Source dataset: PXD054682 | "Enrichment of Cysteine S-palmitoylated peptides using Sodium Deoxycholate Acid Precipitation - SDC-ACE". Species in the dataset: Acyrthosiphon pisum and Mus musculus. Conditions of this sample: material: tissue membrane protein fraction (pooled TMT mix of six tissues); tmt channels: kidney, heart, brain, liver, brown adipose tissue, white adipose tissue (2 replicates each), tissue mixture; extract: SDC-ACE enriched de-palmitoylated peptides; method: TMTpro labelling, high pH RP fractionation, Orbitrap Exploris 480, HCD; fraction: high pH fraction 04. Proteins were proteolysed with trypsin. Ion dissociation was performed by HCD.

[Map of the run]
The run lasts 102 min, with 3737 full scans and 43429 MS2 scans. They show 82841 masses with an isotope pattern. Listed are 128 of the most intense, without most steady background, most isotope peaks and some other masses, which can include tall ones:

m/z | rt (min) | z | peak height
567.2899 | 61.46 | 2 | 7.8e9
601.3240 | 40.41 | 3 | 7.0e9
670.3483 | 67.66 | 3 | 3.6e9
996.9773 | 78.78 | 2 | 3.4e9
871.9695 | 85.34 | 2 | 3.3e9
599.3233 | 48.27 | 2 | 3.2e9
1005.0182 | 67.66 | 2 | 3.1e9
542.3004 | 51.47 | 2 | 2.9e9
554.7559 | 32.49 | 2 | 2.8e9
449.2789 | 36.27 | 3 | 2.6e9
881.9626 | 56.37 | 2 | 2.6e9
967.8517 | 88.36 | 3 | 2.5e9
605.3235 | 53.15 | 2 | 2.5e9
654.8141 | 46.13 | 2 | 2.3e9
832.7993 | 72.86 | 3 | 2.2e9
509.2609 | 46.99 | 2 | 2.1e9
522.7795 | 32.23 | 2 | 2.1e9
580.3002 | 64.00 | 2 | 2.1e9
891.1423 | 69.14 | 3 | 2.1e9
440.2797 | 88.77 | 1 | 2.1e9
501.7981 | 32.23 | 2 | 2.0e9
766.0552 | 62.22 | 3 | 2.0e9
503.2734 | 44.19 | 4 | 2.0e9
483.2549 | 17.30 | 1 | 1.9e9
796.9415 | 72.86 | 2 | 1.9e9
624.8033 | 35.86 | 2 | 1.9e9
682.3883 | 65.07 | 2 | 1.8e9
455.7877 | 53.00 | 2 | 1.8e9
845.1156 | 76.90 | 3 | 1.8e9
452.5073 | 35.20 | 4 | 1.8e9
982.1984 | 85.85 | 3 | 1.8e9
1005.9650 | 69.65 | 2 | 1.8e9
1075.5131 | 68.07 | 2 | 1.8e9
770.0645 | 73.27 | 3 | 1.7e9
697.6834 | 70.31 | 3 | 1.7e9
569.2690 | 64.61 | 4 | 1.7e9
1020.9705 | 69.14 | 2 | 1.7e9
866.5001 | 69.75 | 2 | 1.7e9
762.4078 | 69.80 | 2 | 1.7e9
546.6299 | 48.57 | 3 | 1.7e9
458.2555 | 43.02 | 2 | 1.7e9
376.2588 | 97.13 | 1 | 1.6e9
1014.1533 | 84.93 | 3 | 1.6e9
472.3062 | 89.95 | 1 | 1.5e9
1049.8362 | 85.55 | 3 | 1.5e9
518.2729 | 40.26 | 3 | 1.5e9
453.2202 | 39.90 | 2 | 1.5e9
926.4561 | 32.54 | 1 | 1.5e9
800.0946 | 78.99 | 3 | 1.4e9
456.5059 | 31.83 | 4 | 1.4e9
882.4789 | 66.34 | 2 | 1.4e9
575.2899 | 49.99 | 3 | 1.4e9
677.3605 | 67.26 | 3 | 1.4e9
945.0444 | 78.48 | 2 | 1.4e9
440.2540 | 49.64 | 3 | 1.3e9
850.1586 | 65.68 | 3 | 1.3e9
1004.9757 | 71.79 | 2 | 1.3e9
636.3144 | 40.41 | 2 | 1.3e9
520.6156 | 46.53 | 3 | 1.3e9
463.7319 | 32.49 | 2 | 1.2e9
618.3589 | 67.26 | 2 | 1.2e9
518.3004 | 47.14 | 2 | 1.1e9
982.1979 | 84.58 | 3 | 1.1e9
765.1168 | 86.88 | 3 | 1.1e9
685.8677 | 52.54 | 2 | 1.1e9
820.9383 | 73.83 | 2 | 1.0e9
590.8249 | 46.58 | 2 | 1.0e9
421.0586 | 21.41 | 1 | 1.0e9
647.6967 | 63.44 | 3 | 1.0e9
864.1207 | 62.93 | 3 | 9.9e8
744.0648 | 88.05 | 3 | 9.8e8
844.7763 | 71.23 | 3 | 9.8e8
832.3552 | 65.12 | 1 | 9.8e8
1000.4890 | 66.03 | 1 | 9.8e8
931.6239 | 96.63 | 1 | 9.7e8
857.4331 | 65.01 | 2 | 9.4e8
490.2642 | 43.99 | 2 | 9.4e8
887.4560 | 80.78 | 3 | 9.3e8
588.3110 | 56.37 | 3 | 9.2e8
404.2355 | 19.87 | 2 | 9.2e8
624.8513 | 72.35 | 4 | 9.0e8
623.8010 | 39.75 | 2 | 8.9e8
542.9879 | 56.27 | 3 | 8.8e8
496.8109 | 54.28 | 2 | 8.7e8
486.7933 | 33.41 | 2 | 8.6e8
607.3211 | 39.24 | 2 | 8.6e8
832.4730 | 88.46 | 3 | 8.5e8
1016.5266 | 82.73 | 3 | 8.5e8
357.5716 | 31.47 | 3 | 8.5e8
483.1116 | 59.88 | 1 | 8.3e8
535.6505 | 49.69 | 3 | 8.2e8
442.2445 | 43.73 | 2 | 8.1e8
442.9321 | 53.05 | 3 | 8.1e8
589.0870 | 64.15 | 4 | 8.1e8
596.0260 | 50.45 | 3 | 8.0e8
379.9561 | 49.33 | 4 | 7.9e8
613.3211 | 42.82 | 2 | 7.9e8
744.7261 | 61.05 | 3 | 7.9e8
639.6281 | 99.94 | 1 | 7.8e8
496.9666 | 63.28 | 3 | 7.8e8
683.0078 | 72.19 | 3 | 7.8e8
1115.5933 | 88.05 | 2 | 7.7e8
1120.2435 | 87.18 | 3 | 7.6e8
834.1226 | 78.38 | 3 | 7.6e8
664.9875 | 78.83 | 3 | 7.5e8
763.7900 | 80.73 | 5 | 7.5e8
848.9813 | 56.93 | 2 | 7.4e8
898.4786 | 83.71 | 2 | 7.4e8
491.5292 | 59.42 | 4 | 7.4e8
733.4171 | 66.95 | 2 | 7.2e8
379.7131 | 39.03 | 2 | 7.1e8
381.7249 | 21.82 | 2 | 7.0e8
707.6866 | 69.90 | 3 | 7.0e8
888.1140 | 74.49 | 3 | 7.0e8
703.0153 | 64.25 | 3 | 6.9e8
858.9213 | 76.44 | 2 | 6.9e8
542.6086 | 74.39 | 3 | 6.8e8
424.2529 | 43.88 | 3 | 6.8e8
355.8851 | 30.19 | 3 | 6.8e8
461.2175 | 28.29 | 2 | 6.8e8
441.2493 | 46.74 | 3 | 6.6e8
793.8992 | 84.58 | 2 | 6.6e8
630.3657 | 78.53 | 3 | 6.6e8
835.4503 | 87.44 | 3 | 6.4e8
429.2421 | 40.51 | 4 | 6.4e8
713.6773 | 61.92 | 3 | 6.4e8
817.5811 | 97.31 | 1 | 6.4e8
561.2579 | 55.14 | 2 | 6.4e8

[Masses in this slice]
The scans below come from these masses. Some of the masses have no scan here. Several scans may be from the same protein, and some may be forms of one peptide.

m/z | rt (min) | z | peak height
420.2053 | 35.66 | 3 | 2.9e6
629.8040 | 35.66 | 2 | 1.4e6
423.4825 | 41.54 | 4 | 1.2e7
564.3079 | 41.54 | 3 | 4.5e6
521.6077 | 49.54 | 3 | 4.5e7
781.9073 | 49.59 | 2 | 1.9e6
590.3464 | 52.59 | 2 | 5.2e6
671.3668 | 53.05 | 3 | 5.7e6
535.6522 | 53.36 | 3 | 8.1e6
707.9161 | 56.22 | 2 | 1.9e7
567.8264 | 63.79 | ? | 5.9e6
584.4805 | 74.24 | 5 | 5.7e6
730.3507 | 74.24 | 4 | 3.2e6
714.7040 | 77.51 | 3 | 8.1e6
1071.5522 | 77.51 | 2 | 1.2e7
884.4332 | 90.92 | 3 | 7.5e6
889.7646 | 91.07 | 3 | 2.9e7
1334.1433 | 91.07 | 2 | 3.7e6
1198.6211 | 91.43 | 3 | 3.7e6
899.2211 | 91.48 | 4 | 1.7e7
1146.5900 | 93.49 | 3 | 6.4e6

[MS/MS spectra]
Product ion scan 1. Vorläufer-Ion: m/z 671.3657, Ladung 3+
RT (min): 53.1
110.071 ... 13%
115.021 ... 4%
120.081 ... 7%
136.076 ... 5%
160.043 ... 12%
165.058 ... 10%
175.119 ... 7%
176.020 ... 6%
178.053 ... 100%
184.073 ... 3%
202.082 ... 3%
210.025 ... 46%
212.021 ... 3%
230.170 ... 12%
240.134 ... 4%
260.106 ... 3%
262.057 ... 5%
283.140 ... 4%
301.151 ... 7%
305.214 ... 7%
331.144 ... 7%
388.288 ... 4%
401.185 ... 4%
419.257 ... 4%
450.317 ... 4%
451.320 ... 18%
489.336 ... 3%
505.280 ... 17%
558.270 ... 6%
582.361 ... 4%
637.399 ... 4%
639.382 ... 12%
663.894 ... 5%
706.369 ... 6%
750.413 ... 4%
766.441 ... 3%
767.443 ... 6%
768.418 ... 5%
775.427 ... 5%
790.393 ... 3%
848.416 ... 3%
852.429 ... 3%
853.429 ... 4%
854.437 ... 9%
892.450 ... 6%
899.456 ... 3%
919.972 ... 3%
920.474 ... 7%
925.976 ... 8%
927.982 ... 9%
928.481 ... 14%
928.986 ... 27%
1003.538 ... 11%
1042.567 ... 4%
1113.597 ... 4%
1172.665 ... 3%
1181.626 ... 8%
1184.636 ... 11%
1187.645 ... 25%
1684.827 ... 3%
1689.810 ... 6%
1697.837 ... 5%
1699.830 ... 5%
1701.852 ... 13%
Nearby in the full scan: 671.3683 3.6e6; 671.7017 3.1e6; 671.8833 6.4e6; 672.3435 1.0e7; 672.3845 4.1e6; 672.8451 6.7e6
Peak identities:
305.214 whole tag
419.257 b1
451.320 y1
505.280 y5++
775.427 b4
1003.538 b6
Suggested sequence: [+304.2071]-NLNELDQRC[+57.0215]NK[+304.2071] [0.90]
From: Cis-retinol/3alpha hydroxysterol short-chain dehydrogenase-like protein (Rdh16f2, Q8K3M1)

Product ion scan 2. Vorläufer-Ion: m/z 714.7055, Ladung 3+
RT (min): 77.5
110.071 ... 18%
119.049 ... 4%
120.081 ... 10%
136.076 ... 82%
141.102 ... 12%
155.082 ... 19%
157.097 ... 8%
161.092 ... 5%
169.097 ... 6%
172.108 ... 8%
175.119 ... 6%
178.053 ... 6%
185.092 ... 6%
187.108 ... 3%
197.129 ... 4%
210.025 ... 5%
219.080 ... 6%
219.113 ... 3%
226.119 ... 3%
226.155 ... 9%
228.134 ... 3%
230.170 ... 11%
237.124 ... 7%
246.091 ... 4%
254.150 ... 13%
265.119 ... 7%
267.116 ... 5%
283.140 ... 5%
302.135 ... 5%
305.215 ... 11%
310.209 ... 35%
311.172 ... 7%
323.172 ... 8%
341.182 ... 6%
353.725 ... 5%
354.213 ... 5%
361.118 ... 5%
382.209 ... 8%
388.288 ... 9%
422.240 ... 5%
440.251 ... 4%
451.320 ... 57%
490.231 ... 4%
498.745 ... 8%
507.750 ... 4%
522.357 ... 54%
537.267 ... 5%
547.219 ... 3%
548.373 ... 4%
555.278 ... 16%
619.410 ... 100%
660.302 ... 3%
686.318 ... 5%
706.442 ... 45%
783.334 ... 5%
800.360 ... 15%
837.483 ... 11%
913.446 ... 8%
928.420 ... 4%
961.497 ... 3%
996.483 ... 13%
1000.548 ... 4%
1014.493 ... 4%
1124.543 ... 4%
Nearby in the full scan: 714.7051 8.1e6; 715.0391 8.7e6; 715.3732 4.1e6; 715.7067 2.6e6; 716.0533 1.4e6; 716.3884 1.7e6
Peak identities:
136.076 immonium Y
141.102 int(AP-CO)
155.082 int(PG)
157.097 int(GV)
169.097 int(AP)
185.092 int(SP)
187.108 int(VS)
219.080 int(MS)
226.119 b3
228.134 int(NI)
237.124 int(TY-CO)
246.091 int(MN)
254.150 int(PGV)
265.119 int(TY)
283.140 b4
302.135 int(SVD)
305.215 whole tag
310.209 y3++
341.182 int(PGVS)
353.725 y4++
354.213 a5
361.118 int(DMN)
382.209 b5
440.251 int(PGVSV)
451.320 y1
522.357 y2
555.278 int(PGVSVD)
619.410 y3
706.442 y4
837.483 y5
928.420 b10
1000.548 y6
1124.543 b12-H2O
Suggested sequence: GAPGVSVDMNITYMSPAK[+304.2071] [0.99]
From: Acyl-coenzyme A thioesterase 13 (Acot13, Q9CQR4)

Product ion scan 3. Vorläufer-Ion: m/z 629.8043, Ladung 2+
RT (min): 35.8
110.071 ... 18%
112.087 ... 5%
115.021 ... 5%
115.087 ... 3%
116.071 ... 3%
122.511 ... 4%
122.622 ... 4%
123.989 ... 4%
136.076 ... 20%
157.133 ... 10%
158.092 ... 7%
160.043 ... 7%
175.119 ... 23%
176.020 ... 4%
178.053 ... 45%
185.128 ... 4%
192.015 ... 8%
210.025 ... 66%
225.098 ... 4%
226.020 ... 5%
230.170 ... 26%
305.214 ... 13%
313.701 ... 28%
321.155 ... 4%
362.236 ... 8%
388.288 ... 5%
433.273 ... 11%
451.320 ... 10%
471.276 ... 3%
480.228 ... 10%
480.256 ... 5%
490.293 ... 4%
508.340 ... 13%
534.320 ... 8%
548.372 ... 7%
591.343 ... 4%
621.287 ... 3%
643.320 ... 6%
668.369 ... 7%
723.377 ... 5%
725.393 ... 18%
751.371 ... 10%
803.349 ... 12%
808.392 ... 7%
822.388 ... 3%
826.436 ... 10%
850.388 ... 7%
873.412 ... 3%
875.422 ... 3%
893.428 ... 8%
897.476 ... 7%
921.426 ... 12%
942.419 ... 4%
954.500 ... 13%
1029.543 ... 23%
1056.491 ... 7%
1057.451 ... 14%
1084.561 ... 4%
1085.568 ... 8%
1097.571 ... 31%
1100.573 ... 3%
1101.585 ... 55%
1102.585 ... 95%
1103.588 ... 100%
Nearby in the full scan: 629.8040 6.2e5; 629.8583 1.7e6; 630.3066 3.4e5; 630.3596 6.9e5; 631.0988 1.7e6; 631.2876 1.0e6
Peak identities:
112.087 immonium R-NH3
136.076 immonium Y
157.133 a2
158.092 y1-NH3
175.119 y1
185.128 b2
321.155 y2-NH3
480.228 y7++
480.256 y4
621.287 parent-NH3++
643.320 y5
803.349 y6
822.388 a7
850.388 b7
893.428 a8
921.426 b8
942.419 y7-NH3
1057.451 y8-NH3
Suggested sequence: ALDRC[+57.0215]YAAYR [0.99]
From: Hydroxymethylglutaryl-CoA synthase, mitochondrial (Hmgcs2, P54869)

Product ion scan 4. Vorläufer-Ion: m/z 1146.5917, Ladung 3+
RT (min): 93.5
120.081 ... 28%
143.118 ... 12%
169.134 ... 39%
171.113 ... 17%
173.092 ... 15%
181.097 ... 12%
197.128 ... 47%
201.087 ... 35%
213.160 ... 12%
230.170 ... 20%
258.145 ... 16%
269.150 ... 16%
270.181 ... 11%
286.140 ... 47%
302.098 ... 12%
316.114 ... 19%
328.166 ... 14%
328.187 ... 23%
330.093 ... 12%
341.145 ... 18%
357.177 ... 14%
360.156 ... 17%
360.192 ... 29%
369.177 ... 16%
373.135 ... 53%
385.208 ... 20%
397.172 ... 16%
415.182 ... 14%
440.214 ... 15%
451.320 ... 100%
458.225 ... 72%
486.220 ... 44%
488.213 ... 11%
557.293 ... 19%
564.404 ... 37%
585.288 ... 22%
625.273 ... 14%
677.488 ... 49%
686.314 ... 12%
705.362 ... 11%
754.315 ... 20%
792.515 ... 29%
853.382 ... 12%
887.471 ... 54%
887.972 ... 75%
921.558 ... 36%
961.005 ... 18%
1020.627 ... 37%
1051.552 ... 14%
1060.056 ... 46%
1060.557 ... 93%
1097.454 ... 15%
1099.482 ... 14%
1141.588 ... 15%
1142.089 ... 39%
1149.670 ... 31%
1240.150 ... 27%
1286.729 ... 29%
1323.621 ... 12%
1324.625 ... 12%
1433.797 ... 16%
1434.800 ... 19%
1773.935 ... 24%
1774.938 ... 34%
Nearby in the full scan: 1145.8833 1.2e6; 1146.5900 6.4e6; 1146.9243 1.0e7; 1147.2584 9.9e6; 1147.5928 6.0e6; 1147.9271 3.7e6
Peak identities:
120.081 immonium F
143.118 int(GI-CO)
169.134 int(PV-CO)
171.113 int(GI)
173.092 a2
197.128 int(PV)
201.087 b2
213.160 int(IV)
270.181 int(GIV)
286.140 int(DGI)
302.098 int(EDG)
316.114 b3
328.187 int(VLD)
341.145 int(PQD)
360.156 int(DFP)
360.192 int(PVY)
373.135 b4
385.208 int(DGIV)
415.182 int(EDGI)
451.320 y1
458.225 a5
486.220 b5
488.213 int(FPQD)
557.293 a6
564.404 y2
585.288 b6
625.273 int(PQDFH)
677.488 y3
686.314 int(PTFPQD)
705.362 int(PVYPTF)
754.315 int(PQDFHE)
792.515 y4
887.471 y12++
887.972 y12++ isotope
921.558 y5
961.005 y13++
1020.627 y6
1051.552 y15-NH3++
1060.056 y15++
1060.557 y15++ isotope
1141.588 y16++
1142.089 y16++ isotope
1149.670 y7
1286.729 y8
1323.621 b23++
1433.797 y9
1434.800 y9 isotope
1773.935 y12
1774.938 y12 isotope
Suggested sequence: AEDGIVLDFPVYPTFPQDFHEVEDLIK[+304.2071] [0.99]
From: Phenazine biosynthesis-like domain-containing protein 1 (Pbld1, Q9DCG6)

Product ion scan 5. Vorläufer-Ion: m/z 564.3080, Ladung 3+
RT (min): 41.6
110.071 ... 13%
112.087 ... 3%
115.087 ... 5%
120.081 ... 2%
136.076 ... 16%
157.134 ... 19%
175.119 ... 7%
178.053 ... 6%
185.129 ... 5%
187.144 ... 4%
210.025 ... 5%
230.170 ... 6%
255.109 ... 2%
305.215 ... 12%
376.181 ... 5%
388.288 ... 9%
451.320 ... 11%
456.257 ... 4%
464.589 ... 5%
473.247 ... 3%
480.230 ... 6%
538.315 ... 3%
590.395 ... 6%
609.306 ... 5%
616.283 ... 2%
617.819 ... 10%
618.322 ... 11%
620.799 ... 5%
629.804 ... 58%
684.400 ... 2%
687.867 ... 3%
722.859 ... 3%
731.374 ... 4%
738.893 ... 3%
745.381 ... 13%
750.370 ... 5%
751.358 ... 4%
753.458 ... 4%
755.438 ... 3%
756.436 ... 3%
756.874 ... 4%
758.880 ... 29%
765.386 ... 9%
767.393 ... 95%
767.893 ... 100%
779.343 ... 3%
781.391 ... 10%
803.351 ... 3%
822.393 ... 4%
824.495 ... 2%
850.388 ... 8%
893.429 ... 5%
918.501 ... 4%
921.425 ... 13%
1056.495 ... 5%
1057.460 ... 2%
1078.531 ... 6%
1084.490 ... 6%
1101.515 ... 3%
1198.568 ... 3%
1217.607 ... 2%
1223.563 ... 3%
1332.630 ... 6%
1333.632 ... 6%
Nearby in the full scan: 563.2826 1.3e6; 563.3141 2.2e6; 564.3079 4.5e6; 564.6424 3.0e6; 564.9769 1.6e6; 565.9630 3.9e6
Compared with scan 3, this peptide measures about 432.31 Da heavier. Recurring here: scan 3's b2, b7 and b8.
Peak identities:
112.087 immonium R-NH3
136.076 immonium Y
157.134 a2
185.129 b2
305.215 whole tag
451.320 y1
456.257 b4
464.589 y8+++
538.315 y6++
590.395 y2-NH3
616.283 b5
620.799 b10++
687.867 y8-NH3++
745.381 y9-NH3++
751.358 a6
753.458 y3-NH3
779.343 b6
822.393 a7
824.495 y4-NH3
850.388 b7
893.429 a8
921.425 b8
1056.495 a9
1084.490 b9
1223.563 b10-NH3
Suggested sequence: ALDRC[+57.0215]YAAYRK[+304.2071] [0.99]
From: Hydroxymethylglutaryl-CoA synthase, mitochondrial (Hmgcs2, P54869)

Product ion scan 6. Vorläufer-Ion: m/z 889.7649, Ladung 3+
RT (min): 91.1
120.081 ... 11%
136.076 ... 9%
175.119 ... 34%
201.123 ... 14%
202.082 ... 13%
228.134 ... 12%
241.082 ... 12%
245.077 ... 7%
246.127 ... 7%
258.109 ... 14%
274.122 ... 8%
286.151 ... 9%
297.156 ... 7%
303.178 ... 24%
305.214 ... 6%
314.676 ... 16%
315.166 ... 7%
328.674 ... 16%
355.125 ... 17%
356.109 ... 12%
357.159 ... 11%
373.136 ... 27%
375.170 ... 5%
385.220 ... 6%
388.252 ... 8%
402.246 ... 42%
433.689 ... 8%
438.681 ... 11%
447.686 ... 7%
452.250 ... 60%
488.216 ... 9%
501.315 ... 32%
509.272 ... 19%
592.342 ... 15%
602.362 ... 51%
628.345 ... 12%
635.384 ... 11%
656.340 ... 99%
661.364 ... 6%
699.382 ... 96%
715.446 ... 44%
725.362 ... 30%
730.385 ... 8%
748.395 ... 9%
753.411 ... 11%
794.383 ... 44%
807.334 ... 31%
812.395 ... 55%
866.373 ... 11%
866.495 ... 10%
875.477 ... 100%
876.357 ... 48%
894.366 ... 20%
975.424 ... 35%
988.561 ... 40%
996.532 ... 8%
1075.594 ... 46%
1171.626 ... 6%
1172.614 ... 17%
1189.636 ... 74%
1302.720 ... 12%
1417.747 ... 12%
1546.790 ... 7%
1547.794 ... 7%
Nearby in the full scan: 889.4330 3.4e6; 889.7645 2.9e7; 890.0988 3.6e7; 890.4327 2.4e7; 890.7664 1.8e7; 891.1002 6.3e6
Peak identities:
120.081 immonium F
175.119 y1
201.123 int(SL)
202.082 int(NS)
228.134 int(VQ)
245.077 int(ED)
246.127 int(LC[+57.0215]-CO)
258.109 int(QE)
274.122 int(LC[+57.0215])
286.151 y2-NH3
297.156 int(SVQ-H2O)
303.178 y2
305.214 whole tag
315.166 int(SVQ)
355.125 int(QED-H2O)
357.159 int(C[+57.0215]LT-H2O)
373.136 int(QED)
375.170 int(C[+57.0215]LT)
385.220 y3-NH3
402.246 y3
452.250 b1
501.315 y4
509.272 b2
592.342 b3-CH4SO
602.362 y5
628.345 a3
656.340 b3
715.446 y6
807.334 b4
866.373 a5
875.477 y7
876.357 b5-H2O
894.366 b5
975.424 b6-H2O
988.561 y8
1075.594 y9
1171.626 y10-H2O
1172.614 y10-NH3
1189.636 y10
1302.720 y11
1417.747 y12
1546.790 y13
1547.794 y13 isotope
Suggested sequence: [+304.2071]-M[+15.9949]GFC[+47.9847]SVQEDINSLC[+57.0215]LTVVQR [0.90]
From: Hydroxymethylglutaryl-CoA synthase, mitochondrial (Hmgcs2, P54869)

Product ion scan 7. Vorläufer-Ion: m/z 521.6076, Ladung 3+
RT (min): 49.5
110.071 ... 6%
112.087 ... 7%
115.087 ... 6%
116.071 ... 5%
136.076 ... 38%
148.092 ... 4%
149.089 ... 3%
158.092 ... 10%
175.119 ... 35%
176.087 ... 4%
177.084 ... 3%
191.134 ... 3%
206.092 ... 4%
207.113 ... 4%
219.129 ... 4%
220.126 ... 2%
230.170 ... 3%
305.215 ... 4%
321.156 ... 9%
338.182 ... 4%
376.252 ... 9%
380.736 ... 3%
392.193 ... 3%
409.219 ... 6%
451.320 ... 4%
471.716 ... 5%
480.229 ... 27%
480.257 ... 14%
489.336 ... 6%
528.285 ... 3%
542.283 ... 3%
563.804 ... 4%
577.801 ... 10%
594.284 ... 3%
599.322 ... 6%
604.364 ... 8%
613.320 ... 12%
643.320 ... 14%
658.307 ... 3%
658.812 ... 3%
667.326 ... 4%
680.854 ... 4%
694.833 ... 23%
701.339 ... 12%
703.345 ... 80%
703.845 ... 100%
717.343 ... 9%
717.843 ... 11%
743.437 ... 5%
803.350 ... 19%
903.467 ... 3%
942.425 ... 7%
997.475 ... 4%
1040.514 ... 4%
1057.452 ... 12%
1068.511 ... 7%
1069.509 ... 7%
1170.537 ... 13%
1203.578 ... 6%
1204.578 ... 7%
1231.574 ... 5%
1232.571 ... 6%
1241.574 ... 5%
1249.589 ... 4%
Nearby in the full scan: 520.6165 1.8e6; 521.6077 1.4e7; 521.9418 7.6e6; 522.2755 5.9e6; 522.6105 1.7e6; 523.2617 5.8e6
Relative to scan 3, the neutral mass is about 304.21 Da heavier. Shared peaks include scan 3's y1, y4, y5, y6 and y7++. Shifted by that mass: scan 3's b2 to 489.336.
Peak identities:
112.087 immonium R-NH3
136.076 immonium Y
158.092 y1-NH3
175.119 y1
305.215 whole tag
321.156 y2-NH3
338.182 y2
376.252 b1
380.736 b4++
392.193 y3-NH3
409.219 y3
471.716 y7-NH3++
480.229 y7++
480.257 y4
489.336 b2
542.283 b6++
577.801 b7++
594.284 y9++
604.364 b3
613.320 b8++
643.320 y5
743.437 b4-NH3
803.350 y6
903.467 b5-NH3
942.425 y7-NH3
1057.452 y8-NH3
1170.537 y9-NH3
Suggested sequence: [+304.2071]-ALDRC[+57.0215]YAAYR [0.99]
From: Hydroxymethylglutaryl-CoA synthase, mitochondrial (Hmgcs2, P54869)

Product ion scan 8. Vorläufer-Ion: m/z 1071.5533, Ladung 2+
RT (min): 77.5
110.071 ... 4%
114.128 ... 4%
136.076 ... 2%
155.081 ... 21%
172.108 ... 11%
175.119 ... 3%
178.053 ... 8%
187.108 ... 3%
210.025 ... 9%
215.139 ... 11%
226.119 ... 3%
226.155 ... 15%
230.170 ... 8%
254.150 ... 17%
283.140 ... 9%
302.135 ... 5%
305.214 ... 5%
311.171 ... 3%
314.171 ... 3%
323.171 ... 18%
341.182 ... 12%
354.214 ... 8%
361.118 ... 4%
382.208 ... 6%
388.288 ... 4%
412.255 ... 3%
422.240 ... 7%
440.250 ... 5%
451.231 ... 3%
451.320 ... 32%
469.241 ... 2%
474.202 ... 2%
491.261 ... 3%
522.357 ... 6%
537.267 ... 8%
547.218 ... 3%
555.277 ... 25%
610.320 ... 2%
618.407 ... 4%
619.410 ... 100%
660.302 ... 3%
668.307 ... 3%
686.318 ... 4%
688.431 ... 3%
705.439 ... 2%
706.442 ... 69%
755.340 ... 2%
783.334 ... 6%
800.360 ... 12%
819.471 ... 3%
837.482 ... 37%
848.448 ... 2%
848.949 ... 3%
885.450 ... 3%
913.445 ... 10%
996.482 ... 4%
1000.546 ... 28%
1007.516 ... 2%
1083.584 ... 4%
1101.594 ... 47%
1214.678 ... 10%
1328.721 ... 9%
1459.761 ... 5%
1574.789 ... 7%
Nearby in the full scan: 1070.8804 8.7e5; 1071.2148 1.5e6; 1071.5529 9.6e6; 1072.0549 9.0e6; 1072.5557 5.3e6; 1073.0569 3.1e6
Same neutral mass as scan 2, at another charge and at about the same time. Recurring here: that scan's b4, b5, y1, y2, y3, y4, y5 and y6.
Peak identities:
136.076 immonium Y
155.081 int(PG)
187.108 int(VS)
215.139 int(IT)
226.119 b3
254.150 int(PGV)
283.140 b4
302.135 int(SVD)
305.214 whole tag
341.182 int(PGVS)
354.214 a5
361.118 int(DMN)
382.208 b5
440.250 int(PGVSV)
451.231 b6-H2O
451.320 y1
469.241 b6
474.202 int(DMNI)
522.357 y2
555.277 int(PGVSVD)
619.410 y3
688.431 y4-H2O
706.442 y4
819.471 y5-H2O
837.482 y5
1000.546 y6
1007.516 y16++
1083.584 y7-H2O
1101.594 y7
1214.678 y8
1328.721 y9
1459.761 y10
1574.789 y11
Suggested sequence: GAPGVSVDMNITYMSPAK[+304.2071] [0.99]
From: Acyl-coenzyme A thioesterase 13 (Acot13, Q9CQR4)

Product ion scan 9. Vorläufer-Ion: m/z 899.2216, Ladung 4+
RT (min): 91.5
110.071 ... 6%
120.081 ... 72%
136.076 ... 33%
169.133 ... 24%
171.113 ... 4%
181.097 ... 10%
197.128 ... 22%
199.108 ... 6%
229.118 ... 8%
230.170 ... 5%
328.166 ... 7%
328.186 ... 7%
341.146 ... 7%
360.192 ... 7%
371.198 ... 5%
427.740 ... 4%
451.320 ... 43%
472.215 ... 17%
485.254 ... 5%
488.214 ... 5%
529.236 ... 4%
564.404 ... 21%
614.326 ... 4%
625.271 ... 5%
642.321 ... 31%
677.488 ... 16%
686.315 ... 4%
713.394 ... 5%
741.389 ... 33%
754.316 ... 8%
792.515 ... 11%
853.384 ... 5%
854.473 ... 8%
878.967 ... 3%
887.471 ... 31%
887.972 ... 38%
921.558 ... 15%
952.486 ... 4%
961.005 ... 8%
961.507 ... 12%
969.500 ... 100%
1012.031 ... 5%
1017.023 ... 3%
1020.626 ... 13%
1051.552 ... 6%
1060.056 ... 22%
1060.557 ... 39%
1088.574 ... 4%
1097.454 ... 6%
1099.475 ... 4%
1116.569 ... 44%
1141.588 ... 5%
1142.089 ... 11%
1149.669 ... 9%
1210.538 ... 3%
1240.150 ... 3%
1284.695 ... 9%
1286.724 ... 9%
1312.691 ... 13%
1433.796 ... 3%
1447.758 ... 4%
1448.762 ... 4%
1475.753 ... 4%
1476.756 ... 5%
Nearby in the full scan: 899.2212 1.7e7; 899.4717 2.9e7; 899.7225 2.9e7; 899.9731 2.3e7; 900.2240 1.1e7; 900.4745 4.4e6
Against scan 4, the neutral mass is about 156.10 Da heavier. Shared peaks include scan 4's y6, y7, y8, y9, y12++, y13++, y15++ and y16++. Shifted by that mass: scan 4's b3 to 472.215 (b4 here), b4 to 529.236 (b5 here), b5 to 642.321 (b6 here), b6 to 741.389 (b7 here).
Peak identities:
110.071 immonium H
120.081 immonium F
136.076 immonium Y
169.133 int(PV-CO)
171.113 int(GI)
181.097 int(PT-H2O)
197.128 int(PV)
199.108 int(PT)
229.118 int(LD)
328.186 int(VLD)
341.146 int(PQD)
360.192 int(PVY)
371.198 b7++
427.740 b8++
451.320 y1
472.215 b4
485.254 b9++
488.214 int(FPQD)
529.236 b5
564.404 y2
614.326 a6
625.271 int(PQDFH)
642.321 b6
677.488 y3
686.315 int(PTFPQD)
713.394 a7
741.389 b7
754.316 int(PQDFHE)
792.515 y4
854.473 b8
887.471 y12++
887.972 y12++ isotope
921.558 y5
961.005 y13++
961.507 y13++ isotope
969.500 b9
1020.626 y6
1051.552 y15-NH3++
1060.056 y15++
1060.557 y15++ isotope
1088.574 a10
1116.569 b10
1141.588 y16++
1142.089 y16++ isotope
1149.669 y7
1284.695 a12
1286.724 y8
1312.691 b12
1433.796 y9
1447.758 a13
1448.762 a13 isotope
1475.753 b13
1476.756 b13 isotope
Suggested sequence: RAEDGIVLDFPVYPTFPQDFHEVEDLIK[+304.2071] [0.99]
From: Phenazine biosynthesis-like domain-containing protein 1 (Pbld1, Q9DCG6)

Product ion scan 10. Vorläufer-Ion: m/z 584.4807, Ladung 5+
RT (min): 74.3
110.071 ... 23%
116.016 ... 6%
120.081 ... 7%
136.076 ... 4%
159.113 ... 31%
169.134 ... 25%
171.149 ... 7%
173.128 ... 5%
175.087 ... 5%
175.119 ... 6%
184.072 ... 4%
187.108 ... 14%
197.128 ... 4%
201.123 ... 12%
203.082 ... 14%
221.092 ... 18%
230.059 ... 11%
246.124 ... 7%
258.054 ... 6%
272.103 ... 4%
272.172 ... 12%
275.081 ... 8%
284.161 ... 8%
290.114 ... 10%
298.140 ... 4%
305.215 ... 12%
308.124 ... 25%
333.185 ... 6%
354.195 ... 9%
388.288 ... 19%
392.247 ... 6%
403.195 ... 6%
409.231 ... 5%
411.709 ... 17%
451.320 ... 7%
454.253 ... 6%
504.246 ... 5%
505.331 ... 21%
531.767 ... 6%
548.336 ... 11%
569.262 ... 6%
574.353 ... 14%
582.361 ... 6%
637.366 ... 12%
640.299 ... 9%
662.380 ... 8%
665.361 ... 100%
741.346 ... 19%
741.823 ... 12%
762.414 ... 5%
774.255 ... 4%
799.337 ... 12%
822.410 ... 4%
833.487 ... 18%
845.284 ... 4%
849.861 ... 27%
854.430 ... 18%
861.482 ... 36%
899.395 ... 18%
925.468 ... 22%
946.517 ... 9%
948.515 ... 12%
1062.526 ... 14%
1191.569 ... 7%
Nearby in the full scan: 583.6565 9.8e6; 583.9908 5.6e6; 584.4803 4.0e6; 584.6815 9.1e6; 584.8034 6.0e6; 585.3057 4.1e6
Peak identities:
110.071 immonium H
175.119 y1
258.054 b2-NH3
272.172 y2
275.081 b2
305.215 whole tag
354.195 b3++
403.195 b4-NH3++
409.231 y3
411.709 b4++
531.767 y9++
569.262 y4
640.299 y5
662.380 int(NK[+304.2071]D)
741.346 y6
741.823 y12++
799.337 y13++
822.410 b4
849.861 y14++
854.430 y7
899.395 y15++
925.468 y8
1062.526 y9
1191.569 y10
Suggested sequence: C[+57.0215]NK[+304.2071]DLSVVTDC[+57.0215]MEHALTAC[+57.0215]HPR [0.99]
From: Cis-retinol/3alpha hydroxysterol short-chain dehydrogenase-like protein (Rdh16f2, Q8K3M1)

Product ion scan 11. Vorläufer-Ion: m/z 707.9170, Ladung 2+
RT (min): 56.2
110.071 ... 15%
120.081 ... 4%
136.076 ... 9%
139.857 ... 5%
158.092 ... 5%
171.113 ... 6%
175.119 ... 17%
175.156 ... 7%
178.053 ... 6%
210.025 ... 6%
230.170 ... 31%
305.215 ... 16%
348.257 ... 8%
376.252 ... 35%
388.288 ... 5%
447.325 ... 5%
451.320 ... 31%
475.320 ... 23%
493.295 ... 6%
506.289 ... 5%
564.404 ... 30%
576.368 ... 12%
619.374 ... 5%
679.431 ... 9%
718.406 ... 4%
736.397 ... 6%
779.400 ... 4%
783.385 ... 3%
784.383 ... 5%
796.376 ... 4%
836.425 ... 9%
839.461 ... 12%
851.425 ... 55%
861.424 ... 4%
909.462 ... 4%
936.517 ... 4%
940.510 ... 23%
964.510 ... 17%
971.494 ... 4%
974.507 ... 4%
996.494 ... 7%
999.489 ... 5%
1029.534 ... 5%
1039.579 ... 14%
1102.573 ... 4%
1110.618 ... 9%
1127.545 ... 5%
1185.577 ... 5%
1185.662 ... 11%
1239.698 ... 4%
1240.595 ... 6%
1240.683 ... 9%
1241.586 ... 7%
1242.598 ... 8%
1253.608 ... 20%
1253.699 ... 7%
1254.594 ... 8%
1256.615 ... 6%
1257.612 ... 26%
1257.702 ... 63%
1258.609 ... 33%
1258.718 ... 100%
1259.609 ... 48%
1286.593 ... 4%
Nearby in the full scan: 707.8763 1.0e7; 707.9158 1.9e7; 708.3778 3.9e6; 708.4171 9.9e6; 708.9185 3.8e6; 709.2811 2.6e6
Peak identities:
305.215 whole tag
348.257 a1
376.252 b1
447.325 a2
451.320 y1
475.320 b2
564.404 y2
576.368 b3
679.431 y3
736.397 b4
839.461 y4
851.425 b5
936.517 a6
940.510 y5
964.510 b6
1039.579 y6
Suggested sequence: [+304.2071]-AVTC[+57.0215]DIK[+304.2071] [0.99]
From: Cytochrome P450 2C29 (Cyp2c29, Q64458) (or a close relative)

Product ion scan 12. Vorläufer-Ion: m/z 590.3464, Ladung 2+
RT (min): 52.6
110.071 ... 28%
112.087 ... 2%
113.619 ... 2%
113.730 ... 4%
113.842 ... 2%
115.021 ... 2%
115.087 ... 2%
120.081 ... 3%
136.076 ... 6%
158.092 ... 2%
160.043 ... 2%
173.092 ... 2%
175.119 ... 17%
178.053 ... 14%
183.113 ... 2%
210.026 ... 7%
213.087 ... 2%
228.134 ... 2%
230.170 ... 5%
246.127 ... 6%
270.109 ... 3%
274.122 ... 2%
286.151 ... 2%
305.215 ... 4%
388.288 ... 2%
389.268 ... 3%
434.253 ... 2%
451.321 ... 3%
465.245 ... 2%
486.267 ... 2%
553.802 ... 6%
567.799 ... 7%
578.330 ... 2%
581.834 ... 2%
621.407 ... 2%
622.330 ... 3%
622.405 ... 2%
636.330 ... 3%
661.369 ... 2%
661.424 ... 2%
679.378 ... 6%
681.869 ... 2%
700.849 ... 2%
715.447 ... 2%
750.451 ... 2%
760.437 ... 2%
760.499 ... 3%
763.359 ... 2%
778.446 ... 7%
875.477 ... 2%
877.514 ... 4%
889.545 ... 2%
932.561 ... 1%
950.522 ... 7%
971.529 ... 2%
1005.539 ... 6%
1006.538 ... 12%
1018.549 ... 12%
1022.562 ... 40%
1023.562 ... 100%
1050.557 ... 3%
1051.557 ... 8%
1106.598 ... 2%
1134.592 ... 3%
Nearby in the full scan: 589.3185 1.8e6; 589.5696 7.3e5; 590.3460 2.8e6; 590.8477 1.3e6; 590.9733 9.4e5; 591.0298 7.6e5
Peak identities:
112.087 immonium R-NH3
158.092 y1-NH3
175.119 y1
286.151 y2-NH3
305.215 whole tag
465.245 b1
578.330 b2
581.834 parent-NH3++
661.369 b3-H2O
679.378 b3
715.447 y6
750.451 a4
760.437 b4-H2O
778.446 b4
877.514 b5
Suggested sequence: [+304.2071]-C[+57.0215]LTVVQR [0.80]; else anything else [0.20]
From: Hydroxymethylglutaryl-CoA synthase, mitochondrial (Hmgcs2, P54869), if the peptide is right

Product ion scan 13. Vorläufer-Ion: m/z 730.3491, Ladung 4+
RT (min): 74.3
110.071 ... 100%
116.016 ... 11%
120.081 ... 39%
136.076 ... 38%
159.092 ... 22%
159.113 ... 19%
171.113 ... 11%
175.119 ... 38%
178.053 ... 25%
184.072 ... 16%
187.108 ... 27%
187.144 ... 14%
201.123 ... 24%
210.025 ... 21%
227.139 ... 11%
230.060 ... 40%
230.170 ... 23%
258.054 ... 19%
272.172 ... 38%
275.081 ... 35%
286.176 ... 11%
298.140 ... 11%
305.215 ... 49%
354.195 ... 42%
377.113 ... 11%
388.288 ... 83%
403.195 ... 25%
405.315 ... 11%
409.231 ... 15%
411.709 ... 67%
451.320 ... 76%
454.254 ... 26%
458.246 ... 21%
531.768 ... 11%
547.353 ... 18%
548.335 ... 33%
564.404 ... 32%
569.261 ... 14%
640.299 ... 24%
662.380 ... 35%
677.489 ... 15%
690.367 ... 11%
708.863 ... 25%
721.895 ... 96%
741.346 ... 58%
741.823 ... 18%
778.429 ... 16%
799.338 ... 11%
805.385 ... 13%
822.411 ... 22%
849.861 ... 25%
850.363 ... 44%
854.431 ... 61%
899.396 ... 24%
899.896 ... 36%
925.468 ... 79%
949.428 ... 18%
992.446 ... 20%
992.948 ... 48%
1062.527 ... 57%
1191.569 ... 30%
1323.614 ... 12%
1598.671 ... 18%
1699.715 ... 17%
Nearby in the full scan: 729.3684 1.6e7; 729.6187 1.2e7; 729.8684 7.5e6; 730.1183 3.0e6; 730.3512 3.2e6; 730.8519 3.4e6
Same neutral mass as scan 10, in a different charge state and at about the same time. Recurring here: scan 10's y8, y9, y9++, y10, y12++, y13++, y14++ and y15++.
Peak identities:
110.071 immonium H
159.113 int(SV-CO)
175.119 y1
187.108 int(SV)
201.123 int(LS)
258.054 b2-NH3
272.172 y2
275.081 b2
286.176 int(SVV)
305.215 whole tag
354.195 b3++
377.113 int(TDC[+57.0215])
403.195 b4-NH3++
409.231 y3
411.709 b4++
531.768 y9++
547.353 int(NK[+304.2071])
548.335 int(K[+304.2071]D)
569.261 y4
640.299 y5
662.380 int(NK[+304.2071]D)
741.346 y6
741.823 y12++
799.338 y13++
805.385 b4-NH3
822.411 b4
849.861 y14++
850.363 y14++ isotope
854.431 y7
899.396 y15++
899.896 y15++ isotope
925.468 y8
992.446 y17++
992.948 y17++ isotope
1062.527 y9
1191.569 y10
Suggested sequence: C[+57.0215]NK[+304.2071]DLSVVTDC[+57.0215]MEHALTAC[+57.0215]HPR [0.99]
From: Cis-retinol/3alpha hydroxysterol short-chain dehydrogenase-like protein (Rdh16f2, Q8K3M1)

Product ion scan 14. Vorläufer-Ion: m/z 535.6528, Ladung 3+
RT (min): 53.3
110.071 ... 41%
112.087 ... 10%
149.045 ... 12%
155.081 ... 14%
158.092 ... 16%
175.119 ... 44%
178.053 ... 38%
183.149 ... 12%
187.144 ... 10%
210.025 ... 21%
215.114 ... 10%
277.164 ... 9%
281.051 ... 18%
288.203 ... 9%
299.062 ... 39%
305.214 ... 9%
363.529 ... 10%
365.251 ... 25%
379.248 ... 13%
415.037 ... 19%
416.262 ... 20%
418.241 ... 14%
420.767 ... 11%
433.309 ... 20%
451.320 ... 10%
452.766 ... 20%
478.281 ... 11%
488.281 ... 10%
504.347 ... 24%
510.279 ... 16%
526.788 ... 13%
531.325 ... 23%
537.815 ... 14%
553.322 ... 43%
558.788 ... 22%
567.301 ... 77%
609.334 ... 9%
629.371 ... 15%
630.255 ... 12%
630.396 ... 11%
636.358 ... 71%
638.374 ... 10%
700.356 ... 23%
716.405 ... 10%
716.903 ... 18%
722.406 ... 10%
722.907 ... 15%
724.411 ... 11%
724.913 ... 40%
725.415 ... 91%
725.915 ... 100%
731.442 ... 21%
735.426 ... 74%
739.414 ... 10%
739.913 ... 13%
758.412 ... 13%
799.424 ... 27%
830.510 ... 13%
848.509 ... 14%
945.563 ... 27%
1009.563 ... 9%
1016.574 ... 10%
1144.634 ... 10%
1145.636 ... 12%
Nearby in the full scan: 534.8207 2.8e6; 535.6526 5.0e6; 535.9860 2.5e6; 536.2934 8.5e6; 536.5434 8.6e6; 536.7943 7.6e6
Peak identities:
112.087 immonium R-NH3
158.092 y1-NH3
175.119 y1
215.114 y2-NH3
305.214 whole tag
418.241 y4
488.281 b6++
531.325 y5
537.815 b7++
629.371 b3-NH3
630.396 y6
731.442 y7
758.412 b4-NH3
830.510 y8
1016.574 y10
1144.634 y11
1145.636 y11 isotope
Suggested sequence: [+304.2071]-RQGEVTVLSVGR [0.99]
From: RELT-like protein 1 (Rell1, Q8K2J7)

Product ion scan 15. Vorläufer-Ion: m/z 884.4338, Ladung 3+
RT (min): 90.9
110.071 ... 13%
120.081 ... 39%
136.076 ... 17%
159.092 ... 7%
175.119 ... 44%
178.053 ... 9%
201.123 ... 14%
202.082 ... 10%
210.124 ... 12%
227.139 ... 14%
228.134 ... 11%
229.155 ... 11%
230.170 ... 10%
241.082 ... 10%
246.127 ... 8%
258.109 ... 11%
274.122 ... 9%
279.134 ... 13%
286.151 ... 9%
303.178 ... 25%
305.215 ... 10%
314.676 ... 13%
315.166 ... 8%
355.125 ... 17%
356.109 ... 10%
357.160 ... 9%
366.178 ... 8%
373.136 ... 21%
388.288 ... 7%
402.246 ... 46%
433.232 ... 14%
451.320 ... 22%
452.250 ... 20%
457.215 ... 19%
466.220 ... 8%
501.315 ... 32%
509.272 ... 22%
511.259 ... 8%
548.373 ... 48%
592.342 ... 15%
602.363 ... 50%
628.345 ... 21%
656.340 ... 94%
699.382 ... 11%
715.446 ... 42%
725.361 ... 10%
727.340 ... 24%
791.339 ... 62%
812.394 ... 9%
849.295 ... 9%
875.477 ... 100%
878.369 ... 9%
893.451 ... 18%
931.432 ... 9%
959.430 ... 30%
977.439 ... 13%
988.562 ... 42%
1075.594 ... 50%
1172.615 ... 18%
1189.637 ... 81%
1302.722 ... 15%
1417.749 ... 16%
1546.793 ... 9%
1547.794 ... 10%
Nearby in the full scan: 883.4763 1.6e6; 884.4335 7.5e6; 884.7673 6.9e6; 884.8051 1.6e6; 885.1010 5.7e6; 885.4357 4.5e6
Against scan 6, this peptide measures about 15.99 Da lighter. Shared peaks include that scan's y6, y7, y8, y9, y10, y11, y12 and y13. Moved by the same mass: that scan's b4 to 791.339, b5 to 878.369.
Peak identities:
120.081 immonium F
175.119 y1
201.123 int(SL)
202.082 int(NS)
228.134 int(VQ)
246.127 int(LC[+57.0215]-CO)
258.109 int(QE)
274.122 int(LC[+57.0215])
286.151 y2-NH3
303.178 y2
305.215 whole tag
315.166 int(SVQ)
355.125 int(QED-H2O)
373.136 int(QED)
402.246 y3
501.315 y4
602.363 y5
715.446 y6
791.339 b4
875.477 y7
878.369 b5
959.430 b6-H2O
977.439 b6
988.562 y8
1075.594 y9
1172.615 y10-NH3
1189.637 y10
1302.722 y11
1417.749 y12
1546.793 y13
1547.794 y13 isotope
Suggested sequence: [+304.2071]-MGFC[+47.9847]SVQEDINSLC[+57.0215]LTVVQR [0.85]; else anything else [0.15]
From: Hydroxymethylglutaryl-CoA synthase, mitochondrial (Hmgcs2, P54869)

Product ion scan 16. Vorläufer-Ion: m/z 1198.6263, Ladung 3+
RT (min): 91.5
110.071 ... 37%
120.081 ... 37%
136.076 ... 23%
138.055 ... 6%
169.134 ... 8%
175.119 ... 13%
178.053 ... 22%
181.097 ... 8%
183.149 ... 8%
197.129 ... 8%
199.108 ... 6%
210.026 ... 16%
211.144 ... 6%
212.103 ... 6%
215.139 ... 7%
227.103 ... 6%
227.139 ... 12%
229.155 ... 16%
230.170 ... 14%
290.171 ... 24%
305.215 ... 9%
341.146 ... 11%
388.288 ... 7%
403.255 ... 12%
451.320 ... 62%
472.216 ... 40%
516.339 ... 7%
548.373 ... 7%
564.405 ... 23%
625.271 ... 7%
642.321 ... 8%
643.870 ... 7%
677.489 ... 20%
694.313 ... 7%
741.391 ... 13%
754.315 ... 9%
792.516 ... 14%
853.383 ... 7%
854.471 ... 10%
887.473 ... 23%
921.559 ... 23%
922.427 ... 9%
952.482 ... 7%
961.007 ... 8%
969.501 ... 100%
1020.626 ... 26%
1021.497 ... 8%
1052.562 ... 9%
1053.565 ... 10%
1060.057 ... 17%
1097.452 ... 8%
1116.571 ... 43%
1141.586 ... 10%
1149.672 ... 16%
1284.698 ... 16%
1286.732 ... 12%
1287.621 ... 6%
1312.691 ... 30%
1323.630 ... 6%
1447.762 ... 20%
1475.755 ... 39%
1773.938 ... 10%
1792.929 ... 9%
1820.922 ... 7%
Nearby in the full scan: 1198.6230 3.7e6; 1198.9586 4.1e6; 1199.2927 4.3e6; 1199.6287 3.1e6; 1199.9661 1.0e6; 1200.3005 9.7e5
Same neutral mass as scan 9, in a different charge state and at about the same time. Shared peaks include scan 9's y5, y6, y7, y8, y12++, y13++, y15++ and y16++.
Peak identities:
110.071 immonium H
120.081 immonium F
136.076 immonium Y
169.134 int(PV-CO)
181.097 int(PT-H2O)
197.129 int(PV)
199.108 int(PT)
305.215 whole tag
341.146 int(PQD)
451.320 y1
472.216 b4
564.405 y2
625.271 int(PQDFH)
642.321 b6
643.870 y8++
677.489 y3
741.391 b7
754.315 int(PQDFHE)
792.516 y4
854.471 b8
887.473 y12++
921.559 y5
952.482 b9-NH3
961.007 y13++
969.501 b9
1020.626 y6
1060.057 y15++
1116.571 b10
1141.586 y16++
1149.672 y7
1284.698 a12
1286.732 y8
1287.621 b22++
1312.691 b12
1447.762 a13
1475.755 b13
1773.938 y12
1792.929 a16
1820.922 b16
Suggested sequence: RAEDGIVLDFPVYPTFPQDFHEVEDLIK[+304.2071] [0.99]
From: Phenazine biosynthesis-like domain-containing protein 1 (Pbld1, Q9DCG6)

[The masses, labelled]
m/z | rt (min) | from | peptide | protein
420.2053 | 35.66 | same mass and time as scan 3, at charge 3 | ALDRC[+57.0215]YAAYR | Hmgcs2
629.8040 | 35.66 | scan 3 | ALDRC[+57.0215]YAAYR | Hmgcs2
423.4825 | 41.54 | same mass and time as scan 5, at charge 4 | ALDRC[+57.0215]YAAYRK[+304.2071] | Hmgcs2
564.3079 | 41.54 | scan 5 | ALDRC[+57.0215]YAAYRK[+304.2071] | Hmgcs2
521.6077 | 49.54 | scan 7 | [+304.2071]-ALDRC[+57.0215]YAAYR | Hmgcs2
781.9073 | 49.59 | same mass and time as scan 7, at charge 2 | [+304.2071]-ALDRC[+57.0215]YAAYR | Hmgcs2
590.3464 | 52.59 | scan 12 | [+304.2071]-C[+57.0215]LTVVQR (uncertain) | Hmgcs2, if the peptide is right
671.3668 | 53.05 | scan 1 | [+304.2071]-NLNELDQRC[+57.0215]NK[+304.2071] | Rdh16f2
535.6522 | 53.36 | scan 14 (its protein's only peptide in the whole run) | [+304.2071]-RQGEVTVLSVGR | Rell1 (rests on one peptide)
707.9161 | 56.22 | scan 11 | [+304.2071]-AVTC[+57.0215]DIK[+304.2071] | Cyp2c29 (or a close relative)
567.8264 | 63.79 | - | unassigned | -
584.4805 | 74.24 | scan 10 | C[+57.0215]NK[+304.2071]DLSVVTDC[+57.0215]MEHALTAC[+57.0215]HPR | Rdh16f2
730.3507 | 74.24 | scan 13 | C[+57.0215]NK[+304.2071]DLSVVTDC[+57.0215]MEHALTAC[+57.0215]HPR | Rdh16f2
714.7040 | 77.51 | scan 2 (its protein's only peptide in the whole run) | GAPGVSVDMNITYMSPAK[+304.2071] | Acot13 (rests on one peptide)
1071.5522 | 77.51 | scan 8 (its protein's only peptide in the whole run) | GAPGVSVDMNITYMSPAK[+304.2071] | Acot13 (rests on one peptide)
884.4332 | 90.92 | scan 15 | [+304.2071]-MGFC[+47.9847]SVQEDINSLC[+57.0215]LTVVQR | Hmgcs2
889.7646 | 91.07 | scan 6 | [+304.2071]-M[+15.9949]GFC[+47.9847]SVQEDINSLC[+57.0215]LTVVQR | Hmgcs2
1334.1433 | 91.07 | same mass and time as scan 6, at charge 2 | [+304.2071]-M[+15.9949]GFC[+47.9847]SVQEDINSLC[+57.0215]LTVVQR | Hmgcs2
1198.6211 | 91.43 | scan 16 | RAEDGIVLDFPVYPTFPQDFHEVEDLIK[+304.2071] | Pbld1
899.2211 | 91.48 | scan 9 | RAEDGIVLDFPVYPTFPQDFHEVEDLIK[+304.2071] | Pbld1
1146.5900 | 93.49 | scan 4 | AEDGIVLDFPVYPTFPQDFHEVEDLIK[+304.2071] | Pbld1

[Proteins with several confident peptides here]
- Scans 1, 10 and 13: 2 peptides of Cis-retinol/3alpha hydroxysterol short-chain dehydrogenase-like protein (Rdh16f2, Q8K3M1). These scans cover residues 250-279 of its 318 residues.
- Scans 3, 5, 6, 7 and 15: 3 peptides of Hydroxymethylglutaryl-CoA synthase, mitochondrial (Hmgcs2, P54869). These scans cover residues 93-112 and 265-275 of its 508 residues. Scan 12 may belong here too.
- Scans 4, 9 and 16: 2 peptides of Phenazine biosynthesis-like domain-containing protein 1 (Pbld1, Q9DCG6). These scans cover residues 114-141 of its 288 residues.